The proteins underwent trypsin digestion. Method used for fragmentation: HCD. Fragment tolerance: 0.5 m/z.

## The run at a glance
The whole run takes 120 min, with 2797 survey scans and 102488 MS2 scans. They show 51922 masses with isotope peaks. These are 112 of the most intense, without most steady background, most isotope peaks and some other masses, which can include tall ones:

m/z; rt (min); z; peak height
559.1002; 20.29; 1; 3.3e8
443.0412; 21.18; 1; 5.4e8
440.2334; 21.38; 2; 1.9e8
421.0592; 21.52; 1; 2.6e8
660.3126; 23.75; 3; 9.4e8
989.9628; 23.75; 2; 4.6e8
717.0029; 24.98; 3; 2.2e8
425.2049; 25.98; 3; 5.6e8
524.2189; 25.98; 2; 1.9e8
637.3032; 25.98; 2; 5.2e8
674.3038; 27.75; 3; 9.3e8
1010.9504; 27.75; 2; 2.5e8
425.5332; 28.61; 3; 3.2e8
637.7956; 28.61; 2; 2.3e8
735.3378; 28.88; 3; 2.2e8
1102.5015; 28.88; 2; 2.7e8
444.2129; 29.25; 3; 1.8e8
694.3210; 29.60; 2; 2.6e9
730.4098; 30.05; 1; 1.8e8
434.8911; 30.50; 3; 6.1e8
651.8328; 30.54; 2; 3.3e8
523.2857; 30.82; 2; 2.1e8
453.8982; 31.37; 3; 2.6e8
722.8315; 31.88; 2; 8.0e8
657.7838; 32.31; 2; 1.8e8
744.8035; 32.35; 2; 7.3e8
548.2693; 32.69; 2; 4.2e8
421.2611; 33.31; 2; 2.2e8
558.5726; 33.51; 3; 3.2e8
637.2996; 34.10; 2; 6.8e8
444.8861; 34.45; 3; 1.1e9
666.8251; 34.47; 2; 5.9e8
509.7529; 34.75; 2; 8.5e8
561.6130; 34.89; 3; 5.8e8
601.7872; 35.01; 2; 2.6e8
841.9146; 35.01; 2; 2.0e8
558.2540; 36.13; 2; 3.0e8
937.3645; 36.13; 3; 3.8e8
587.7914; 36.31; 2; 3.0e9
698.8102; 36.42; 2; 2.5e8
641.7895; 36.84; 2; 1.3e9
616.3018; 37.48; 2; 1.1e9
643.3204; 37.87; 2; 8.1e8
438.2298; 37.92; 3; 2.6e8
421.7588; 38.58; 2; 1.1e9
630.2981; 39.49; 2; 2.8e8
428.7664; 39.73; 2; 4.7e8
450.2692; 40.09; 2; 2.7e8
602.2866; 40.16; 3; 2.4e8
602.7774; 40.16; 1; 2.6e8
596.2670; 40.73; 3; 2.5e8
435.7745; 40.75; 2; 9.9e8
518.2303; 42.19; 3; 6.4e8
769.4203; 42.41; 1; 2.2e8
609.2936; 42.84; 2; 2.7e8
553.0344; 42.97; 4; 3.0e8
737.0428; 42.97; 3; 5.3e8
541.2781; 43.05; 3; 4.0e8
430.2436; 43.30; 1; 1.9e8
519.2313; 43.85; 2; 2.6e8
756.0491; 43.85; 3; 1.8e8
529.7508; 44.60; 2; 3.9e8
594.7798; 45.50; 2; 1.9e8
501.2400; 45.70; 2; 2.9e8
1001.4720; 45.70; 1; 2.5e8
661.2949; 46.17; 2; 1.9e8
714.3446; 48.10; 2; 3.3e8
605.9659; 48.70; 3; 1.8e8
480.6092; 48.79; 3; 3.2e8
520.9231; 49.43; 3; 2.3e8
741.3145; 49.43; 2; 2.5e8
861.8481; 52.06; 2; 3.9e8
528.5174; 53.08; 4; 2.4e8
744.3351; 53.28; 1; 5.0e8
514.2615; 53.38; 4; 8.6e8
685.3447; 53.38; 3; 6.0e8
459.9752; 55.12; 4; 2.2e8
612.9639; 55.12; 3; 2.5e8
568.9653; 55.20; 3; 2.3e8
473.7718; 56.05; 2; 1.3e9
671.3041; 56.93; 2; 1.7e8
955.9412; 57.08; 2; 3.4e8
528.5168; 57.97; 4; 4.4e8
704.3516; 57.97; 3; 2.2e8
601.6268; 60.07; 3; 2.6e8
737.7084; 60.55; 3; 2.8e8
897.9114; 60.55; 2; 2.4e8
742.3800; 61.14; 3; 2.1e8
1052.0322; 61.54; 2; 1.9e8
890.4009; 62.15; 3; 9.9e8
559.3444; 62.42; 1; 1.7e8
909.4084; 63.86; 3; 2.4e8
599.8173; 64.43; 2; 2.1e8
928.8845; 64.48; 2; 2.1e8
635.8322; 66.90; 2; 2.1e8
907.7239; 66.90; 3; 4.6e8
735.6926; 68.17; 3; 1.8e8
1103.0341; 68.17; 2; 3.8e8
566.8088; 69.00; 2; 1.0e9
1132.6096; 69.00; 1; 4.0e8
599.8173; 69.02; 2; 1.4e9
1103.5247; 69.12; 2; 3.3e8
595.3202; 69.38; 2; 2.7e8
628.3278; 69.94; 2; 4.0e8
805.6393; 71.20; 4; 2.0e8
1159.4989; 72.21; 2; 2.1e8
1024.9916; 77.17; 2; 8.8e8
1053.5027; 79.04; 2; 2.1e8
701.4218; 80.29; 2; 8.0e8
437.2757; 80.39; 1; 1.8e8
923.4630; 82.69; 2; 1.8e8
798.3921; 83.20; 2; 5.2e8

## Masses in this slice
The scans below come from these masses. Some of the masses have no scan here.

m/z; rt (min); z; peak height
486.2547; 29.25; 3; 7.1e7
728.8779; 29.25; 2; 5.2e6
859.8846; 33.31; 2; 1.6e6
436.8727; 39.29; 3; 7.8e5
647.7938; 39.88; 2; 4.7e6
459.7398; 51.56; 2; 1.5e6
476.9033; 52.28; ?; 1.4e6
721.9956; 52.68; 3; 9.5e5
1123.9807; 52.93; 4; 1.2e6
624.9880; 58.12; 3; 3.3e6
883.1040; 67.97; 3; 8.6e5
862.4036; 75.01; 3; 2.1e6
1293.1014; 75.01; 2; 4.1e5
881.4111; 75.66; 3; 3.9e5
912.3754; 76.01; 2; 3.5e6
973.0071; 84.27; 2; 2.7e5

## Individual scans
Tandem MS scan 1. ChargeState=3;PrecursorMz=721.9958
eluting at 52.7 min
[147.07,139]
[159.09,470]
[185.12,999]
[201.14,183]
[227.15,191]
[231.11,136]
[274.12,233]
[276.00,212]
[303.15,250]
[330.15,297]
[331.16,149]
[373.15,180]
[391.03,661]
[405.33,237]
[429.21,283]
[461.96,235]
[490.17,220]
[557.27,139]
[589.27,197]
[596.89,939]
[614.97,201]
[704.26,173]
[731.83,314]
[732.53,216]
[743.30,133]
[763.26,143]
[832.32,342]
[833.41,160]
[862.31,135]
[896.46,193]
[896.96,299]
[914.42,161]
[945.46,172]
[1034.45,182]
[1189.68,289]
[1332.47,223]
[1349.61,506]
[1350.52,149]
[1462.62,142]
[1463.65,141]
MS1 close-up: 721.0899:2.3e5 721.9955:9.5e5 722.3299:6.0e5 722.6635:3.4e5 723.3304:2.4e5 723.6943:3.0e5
Top candidate: VLC(cam)DDVIC(cam)DELKDC(cam)PNAK
ID confidence: almost certain
Fragment ions: 147.07: y1, 185.12: a2, 201.14: y2-NH3, 373.15: b3, 429.21: y4, 589.27: y5, 704.26: y6, 731.83: y12 2+, 832.32: y7, 833.41: y7 isotope, 896.46: y15 2+, 945.46: y8, 1189.68: y10, 1332.47: b11, 1349.61: y11, 1350.52: y11 isotope, 1462.62: y12, 1463.65: y12 isotope

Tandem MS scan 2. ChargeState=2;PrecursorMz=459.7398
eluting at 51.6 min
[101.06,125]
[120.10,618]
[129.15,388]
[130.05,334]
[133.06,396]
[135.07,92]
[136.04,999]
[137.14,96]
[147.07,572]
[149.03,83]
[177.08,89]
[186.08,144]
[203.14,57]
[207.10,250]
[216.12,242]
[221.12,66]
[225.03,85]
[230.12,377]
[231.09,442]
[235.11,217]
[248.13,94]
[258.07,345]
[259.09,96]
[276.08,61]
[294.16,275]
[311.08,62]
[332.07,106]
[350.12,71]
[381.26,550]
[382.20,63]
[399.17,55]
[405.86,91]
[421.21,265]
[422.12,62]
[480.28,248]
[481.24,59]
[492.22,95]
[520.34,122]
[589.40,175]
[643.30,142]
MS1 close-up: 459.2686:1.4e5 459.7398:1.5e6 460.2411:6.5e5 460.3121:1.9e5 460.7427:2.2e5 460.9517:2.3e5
Top candidate: QFYVSFK
ID confidence: almost certain
Fragment ions: 101.06: a1, 120.10: immonium F, 129.15: y1-H2O, 136.04: immonium Y, 147.07: y1, 248.13: a2, 258.07: b2-H2O, 276.08: b2, 294.16: y2, 381.26: y3, 382.20: y3 isotope, 421.21: b3-H2O, 480.28: y4, 481.24: y4 isotope, 520.34: b4-H2O, 643.30: y5

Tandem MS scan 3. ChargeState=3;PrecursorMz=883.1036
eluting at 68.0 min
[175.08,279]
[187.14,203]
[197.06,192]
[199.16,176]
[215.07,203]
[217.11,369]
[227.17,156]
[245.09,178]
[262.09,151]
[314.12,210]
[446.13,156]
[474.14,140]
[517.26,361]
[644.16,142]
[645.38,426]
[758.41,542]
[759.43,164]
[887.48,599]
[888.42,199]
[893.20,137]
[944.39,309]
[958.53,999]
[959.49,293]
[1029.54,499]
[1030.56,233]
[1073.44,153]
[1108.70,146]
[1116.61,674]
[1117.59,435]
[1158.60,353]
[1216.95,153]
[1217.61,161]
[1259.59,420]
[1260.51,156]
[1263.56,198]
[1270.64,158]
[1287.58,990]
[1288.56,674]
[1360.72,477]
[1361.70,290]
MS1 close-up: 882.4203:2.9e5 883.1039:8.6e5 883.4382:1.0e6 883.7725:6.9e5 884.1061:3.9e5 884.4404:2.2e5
Top candidate: LTESVNRDNEEPFSAAEIQAALSR
ID confidence: almost certain
Fragment ions: 175.08: y1, 187.14: a2, 197.06: b2-H2O, 215.07: b2, 245.09: y2-NH3, 262.09: y2, 446.13: y4, 517.26: y5, 644.16: b11 2+ or b6, 645.38: y6, 758.41: y7, 759.43: y7 isotope, 887.48: y8, 888.42: y8 isotope, 958.53: y9, 959.49: y9 isotope, 1029.54: y10, 1030.56: y10 isotope, 1116.61: y11, 1117.59: y11 isotope, 1158.60: b10, 1216.95: y22 2+, 1263.56: y12, 1270.64: b11-NH3, 1287.58: b11, 1288.56: b11 isotope, 1360.72: y13, 1361.70: y13 isotope

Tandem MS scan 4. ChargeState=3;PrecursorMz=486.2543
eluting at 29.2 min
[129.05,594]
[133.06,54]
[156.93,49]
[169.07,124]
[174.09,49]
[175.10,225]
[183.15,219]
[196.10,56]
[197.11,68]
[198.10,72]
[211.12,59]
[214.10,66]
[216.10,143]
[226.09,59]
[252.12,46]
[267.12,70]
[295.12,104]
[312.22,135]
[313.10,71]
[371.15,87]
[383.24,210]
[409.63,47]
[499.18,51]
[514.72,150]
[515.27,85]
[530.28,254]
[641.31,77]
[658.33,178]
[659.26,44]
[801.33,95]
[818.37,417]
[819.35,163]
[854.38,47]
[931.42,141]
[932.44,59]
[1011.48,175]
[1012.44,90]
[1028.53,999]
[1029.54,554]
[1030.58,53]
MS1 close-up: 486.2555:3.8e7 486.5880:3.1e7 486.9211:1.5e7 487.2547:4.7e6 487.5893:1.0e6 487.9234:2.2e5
Top candidate: VNSKPIC(cam)QFAHR
ID confidence: almost certain
Fragment ions: 175.10: y1, 196.10: b2-H2O, 197.11: b2-NH3, 214.10: b2, 295.12: y2-NH3, 312.22: y2, 383.24: y3, 514.72: y8 2+, 530.28: y4, 641.31: y5-NH3, 658.33: y5, 659.26: y5 isotope, 801.33: y6-NH3, 818.37: y6, 819.35: y6 isotope, 931.42: y7, 932.44: y7 isotope, 1011.48: y8-NH3, 1012.44: y8-NH3 isotope, 1028.53: y8, 1029.54: y8 isotope

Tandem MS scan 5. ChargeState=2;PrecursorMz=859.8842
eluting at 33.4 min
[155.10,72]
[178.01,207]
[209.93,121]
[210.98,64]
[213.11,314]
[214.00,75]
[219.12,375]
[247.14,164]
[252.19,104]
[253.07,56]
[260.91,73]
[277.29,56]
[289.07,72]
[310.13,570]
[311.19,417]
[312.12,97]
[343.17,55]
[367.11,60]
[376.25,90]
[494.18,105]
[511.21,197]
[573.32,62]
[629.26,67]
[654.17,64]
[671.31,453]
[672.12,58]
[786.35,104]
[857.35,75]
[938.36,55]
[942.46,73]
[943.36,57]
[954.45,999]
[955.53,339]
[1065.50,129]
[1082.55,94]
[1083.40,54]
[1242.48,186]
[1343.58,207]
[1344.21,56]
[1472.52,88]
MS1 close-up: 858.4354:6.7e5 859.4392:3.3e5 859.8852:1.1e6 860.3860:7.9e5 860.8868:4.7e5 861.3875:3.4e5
Top candidate: FVETC(cam)QPADC(cam)PAPAR
ID confidence: almost certain
Fragment ions: 219.12: a2, 247.14: b2, 343.17: y3, 376.25: b3, 494.18: y5-NH3, 511.21: y5, 654.17: y6-NH3, 671.31: y6, 672.12: y6 isotope, 786.35: y7, 857.35: y8, 954.45: y9, 955.53: y9 isotope, 1065.50: y10-NH3, 1082.55: y10, 1083.40: y10 isotope, 1242.48: y11, 1343.58: y12, 1472.52: y13

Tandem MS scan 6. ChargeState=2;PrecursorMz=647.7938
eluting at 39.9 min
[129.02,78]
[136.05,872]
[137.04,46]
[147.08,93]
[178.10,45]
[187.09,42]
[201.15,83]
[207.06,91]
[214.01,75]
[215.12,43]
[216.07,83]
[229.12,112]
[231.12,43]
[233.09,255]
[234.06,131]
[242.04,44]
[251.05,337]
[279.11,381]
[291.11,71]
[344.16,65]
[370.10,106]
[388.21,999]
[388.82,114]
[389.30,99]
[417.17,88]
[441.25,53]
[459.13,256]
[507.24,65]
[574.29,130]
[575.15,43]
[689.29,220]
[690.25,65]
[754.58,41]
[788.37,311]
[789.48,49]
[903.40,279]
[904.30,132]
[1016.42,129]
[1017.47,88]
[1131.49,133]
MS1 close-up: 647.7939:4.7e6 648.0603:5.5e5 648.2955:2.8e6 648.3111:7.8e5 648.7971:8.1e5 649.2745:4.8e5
Top candidate: YDLDVDDAPGSK
ID confidence: almost certain
Fragment ions: 129.02: y1-H2O, 147.08: y1, 216.07: y2-H2O, 251.05: a2, 279.11: b2, 291.11: y3, 370.10: y4-H2O, 388.21: y4, 441.25: y5-H2O, 459.13: y5, 507.24: b4, 574.29: y6, 575.15: y6 isotope, 689.29: y7, 690.25: y7 isotope, 788.37: y8, 789.48: y8 isotope, 903.40: y9, 904.30: y9 isotope, 1016.42: y10, 1017.47: y10 isotope, 1131.49: y11

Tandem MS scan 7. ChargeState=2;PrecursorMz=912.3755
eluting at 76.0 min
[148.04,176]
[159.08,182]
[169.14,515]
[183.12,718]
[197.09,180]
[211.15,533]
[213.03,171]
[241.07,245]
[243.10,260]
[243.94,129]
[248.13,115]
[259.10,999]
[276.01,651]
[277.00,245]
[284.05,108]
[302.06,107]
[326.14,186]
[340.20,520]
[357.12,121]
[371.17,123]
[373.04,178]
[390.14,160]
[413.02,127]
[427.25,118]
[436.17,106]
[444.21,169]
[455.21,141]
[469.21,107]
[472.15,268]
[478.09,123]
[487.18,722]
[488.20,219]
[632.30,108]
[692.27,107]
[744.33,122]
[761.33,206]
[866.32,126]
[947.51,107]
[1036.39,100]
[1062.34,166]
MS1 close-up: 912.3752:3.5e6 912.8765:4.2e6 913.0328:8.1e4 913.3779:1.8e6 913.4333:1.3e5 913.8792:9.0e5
Top candidate: DC(cam)PVSSFNEWDPLEE
ID confidence: almost certain
Fragment ions: 148.04: y1, 159.08: immonium W, 248.13: a2, 276.01: b2, 373.04: b3, 390.14: y3, 444.21: a4, 469.21: y4-H2O, 472.15: b4, 487.18: y4, 488.20: y4 isotope, 1036.39: b9

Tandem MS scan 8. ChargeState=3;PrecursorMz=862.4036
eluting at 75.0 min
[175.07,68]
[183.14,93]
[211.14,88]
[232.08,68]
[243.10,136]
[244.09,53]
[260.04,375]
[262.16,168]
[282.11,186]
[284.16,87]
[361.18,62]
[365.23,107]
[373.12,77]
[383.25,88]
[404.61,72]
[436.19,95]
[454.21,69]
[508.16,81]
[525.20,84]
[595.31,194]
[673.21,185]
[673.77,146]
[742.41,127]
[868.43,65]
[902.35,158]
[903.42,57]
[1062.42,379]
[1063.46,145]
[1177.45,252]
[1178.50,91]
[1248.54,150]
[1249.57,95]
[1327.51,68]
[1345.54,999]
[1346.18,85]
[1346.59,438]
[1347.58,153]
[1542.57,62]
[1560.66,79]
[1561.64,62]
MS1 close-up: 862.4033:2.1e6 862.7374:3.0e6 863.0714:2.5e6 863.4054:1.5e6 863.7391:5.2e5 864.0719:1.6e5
Top candidate: VC(cam)LPLATAAGANTPADC(cam)C(cam)FSFVSR
ID confidence: almost certain
Fragment ions: 175.07: y1, 232.08: a2, 243.10: b2-NH3, 260.04: b2, 262.16: y2, 361.18: y3, 373.12: b3, 508.16: y4, 595.31: y5, 673.21: y11 2+, 742.41: y6, 902.35: y7, 903.42: y7 isotope, 1062.42: y8, 1063.46: y8 isotope, 1177.45: y9, 1178.50: y9 isotope, 1248.54: y10, 1249.57: y10 isotope, 1327.51: y11-H2O, 1345.54: y11, 1542.57: y13-H2O, 1560.66: y13, 1561.64: y13 isotope

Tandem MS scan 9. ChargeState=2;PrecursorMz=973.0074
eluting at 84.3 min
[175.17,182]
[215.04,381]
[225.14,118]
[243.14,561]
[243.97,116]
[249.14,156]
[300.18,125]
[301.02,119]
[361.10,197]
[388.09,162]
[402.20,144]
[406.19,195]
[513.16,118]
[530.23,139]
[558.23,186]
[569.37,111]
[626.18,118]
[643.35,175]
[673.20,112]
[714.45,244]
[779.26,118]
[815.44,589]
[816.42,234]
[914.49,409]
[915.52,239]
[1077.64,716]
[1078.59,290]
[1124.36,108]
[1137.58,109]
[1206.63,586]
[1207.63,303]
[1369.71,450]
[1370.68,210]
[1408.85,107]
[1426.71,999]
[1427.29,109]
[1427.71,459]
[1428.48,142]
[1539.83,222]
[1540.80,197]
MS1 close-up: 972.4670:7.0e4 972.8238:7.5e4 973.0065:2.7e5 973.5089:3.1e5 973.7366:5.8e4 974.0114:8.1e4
Top candidate: ELYLGYEYVTALQNLR
ID confidence: almost certain
Fragment ions: 175.17: y1, 215.04: a2, 225.14: b2-H2O, 243.14: b2, 388.09: b3-H2O, 402.20: y3, 406.19: b3, 530.23: y4, 558.23: b5-H2O, 643.35: y5, 714.45: y6, 815.44: y7, 816.42: y7 isotope, 914.49: y8, 915.52: y8 isotope, 1077.64: y9, 1078.59: y9 isotope, 1206.63: y10, 1207.63: y10 isotope, 1369.71: y11, 1370.68: y11 isotope, 1426.71: y12, 1539.83: y13, 1540.80: y13 isotope

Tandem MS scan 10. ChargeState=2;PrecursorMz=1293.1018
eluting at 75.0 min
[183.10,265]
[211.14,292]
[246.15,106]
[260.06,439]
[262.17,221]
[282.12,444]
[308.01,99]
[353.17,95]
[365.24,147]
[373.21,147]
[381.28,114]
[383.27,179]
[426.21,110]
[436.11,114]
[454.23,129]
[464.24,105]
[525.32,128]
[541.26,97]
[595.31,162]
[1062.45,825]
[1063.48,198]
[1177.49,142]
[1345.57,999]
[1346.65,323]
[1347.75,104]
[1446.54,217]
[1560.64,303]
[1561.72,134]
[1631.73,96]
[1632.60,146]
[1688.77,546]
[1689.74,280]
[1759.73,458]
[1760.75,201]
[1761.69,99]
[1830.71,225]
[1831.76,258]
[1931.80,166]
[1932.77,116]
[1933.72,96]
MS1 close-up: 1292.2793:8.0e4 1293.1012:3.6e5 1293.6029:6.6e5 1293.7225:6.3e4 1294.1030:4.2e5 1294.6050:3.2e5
The same neutral mass as scan 8, at another charge and at about the same time. The peaks in common include scan 8's b2, b3, y2, y5, y8, y9, y11 and y13.
Top candidate: VC(cam)LPLATAAGANTPADC(cam)C(cam)FSFVSR
ID confidence: almost certain
Fragment ions: 260.06: b2, 262.17: y2, 373.21: b3, 595.31: y5, 1062.45: y8, 1063.48: y8 isotope, 1177.49: y9, 1345.57: y11, 1346.65: y11 isotope, 1446.54: y12, 1560.64: y13, 1561.72: y13 isotope, 1631.73: y14, 1688.77: y15, 1689.74: y15 isotope, 1759.73: y16, 1760.75: y16 isotope, 1830.71: y17, 1831.76: y17 isotope, 1931.80: y18, 1932.77: y18 isotope

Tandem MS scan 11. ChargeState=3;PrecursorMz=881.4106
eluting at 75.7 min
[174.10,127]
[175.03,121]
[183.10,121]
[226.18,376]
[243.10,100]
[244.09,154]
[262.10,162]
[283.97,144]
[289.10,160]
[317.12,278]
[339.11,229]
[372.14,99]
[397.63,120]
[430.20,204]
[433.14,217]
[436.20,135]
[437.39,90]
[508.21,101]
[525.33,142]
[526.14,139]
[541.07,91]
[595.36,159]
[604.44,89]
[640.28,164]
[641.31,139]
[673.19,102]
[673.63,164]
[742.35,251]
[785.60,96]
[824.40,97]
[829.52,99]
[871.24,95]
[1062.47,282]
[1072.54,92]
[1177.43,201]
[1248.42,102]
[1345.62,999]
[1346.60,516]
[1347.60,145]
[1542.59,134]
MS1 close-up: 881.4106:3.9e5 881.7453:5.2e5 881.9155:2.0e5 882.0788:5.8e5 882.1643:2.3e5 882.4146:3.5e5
Relative to scan 10, the neutral mass is about 57.02 Da heavier. Recurring here: that scan's y2, y5, y8, y9 and y11. Moved by the same mass: scan 10's b2 to 317.12, b3 to 430.20.
Top candidate: (cam)-VC(cam)LPLATAAGANTPADC(cam)C(cam)FSFVSR
ID confidence: highly likely
Fragment ions: 244.09: y2-H2O, 262.10: y2, 289.10: a2, 317.12: b2, 430.20: b3, 508.21: y4, 595.36: y5, 640.28: b5 or b13-H2O 2+, 673.19: y11 2+, 742.35: y6, 871.24: b17 2+ or y16-H2O 2+, 1062.47: y8, 1177.43: y9, 1248.42: y10, 1345.62: y11, 1346.60: y11 isotope, 1542.59: y13-H2O

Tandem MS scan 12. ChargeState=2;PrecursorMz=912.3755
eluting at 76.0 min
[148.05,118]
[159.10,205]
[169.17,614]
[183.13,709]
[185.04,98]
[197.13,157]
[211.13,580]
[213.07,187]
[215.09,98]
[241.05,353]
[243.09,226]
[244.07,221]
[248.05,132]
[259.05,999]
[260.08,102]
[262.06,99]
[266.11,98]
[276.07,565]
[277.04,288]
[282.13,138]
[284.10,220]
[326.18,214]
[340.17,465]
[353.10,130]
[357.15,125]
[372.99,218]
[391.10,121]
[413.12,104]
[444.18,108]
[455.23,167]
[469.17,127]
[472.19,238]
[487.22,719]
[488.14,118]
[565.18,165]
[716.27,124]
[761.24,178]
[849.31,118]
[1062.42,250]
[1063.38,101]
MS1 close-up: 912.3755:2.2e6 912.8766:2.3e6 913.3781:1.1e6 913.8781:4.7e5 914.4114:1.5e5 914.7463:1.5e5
The same precursor as scan 7 and at about the same time. Recurring here: that scan's b2, b3, b4, y1 and y4.
Top candidate: DC(cam)PVSSFNEWDPLEE
ID confidence: highly likely
Fragment ions: 148.05: y1, 159.10: immonium W, 248.05: a2, 276.07: b2, 277.04: y2, 372.99: b3, 444.18: a4, 469.17: y4-H2O, 472.19: b4, 487.22: y4, 488.14: y4 isotope

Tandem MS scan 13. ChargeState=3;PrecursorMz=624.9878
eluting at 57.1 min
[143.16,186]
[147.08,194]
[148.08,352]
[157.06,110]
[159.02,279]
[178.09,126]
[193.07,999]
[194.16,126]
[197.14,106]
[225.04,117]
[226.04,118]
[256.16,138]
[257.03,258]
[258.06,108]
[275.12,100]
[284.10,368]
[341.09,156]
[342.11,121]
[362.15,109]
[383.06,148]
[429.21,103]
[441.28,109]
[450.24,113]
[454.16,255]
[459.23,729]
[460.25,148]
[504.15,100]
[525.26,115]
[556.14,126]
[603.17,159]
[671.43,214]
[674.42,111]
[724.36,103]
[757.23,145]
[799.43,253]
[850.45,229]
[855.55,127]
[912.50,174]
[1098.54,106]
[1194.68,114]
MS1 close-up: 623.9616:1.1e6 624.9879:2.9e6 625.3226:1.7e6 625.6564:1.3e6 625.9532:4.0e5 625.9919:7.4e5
Top candidate: (cam)-YPDAVATWLKPDPSQK
ID confidence: more likely than not
Lower-ranked matches: YPD(cam)AVATWLKPDPSQK, less likely
Fragment ions under the best match: 147.08: y1, 159.02: immonium W, 193.07: a1, 275.12: y2, 362.15: y3, 441.28: y4-H2O, 459.23: y4, 460.25: y4 isotope, 504.15: b4, 603.17: b5, 671.43: y6, 674.42: b6, 799.43: y7, 912.50: y8, 1098.54: y9

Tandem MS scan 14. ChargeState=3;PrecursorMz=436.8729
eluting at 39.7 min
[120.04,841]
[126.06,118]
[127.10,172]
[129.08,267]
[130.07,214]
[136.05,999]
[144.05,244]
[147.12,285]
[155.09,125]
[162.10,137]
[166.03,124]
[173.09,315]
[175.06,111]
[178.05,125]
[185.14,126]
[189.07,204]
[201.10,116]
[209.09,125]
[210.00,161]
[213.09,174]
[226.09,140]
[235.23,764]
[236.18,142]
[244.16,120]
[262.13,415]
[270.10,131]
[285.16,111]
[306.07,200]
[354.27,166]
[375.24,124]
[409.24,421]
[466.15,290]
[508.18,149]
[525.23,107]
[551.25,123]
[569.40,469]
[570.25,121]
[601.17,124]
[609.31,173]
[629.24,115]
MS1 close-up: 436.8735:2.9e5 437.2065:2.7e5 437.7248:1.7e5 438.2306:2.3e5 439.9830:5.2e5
Top candidate: PHAC(cam)YATVFDK
ID confidence: almost certain
Fragment ions: 120.04: immonium F, 129.08: y1-H2O, 136.05: immonium Y, 147.12: y1, 235.23: b2, 244.16: y2-H2O, 262.13: y2, 306.07: b3 or b5-H2O 2+, 409.24: y3, 466.15: b4, 508.18: y4, 609.31: y5, 629.24: b5

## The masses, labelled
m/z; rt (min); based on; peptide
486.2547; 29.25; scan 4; VNSKPIC(cam)QFAHR
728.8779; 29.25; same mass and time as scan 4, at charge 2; VNSKPIC(cam)QFAHR
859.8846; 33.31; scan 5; FVETC(cam)QPADC(cam)PAPAR
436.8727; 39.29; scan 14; PHAC(cam)YATVFDK
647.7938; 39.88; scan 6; YDLDVDDAPGSK
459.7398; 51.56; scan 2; QFYVSFK
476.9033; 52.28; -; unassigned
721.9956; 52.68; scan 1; VLC(cam)DDVIC(cam)DELKDC(cam)PNAK
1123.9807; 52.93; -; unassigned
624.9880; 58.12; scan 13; (cam)-YPDAVATWLKPDPSQK (uncertain)
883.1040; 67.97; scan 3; LTESVNRDNEEPFSAAEIQAALSR
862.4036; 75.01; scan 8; VC(cam)LPLATAAGANTPADC(cam)C(cam)FSFVSR
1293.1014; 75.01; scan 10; VC(cam)LPLATAAGANTPADC(cam)C(cam)FSFVSR
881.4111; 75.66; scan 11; (cam)-VC(cam)LPLATAAGANTPADC(cam)C(cam)FSFVSR
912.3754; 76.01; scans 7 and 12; DC(cam)PVSSFNEWDPLEE
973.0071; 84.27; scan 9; ELYLGYEYVTALQNLR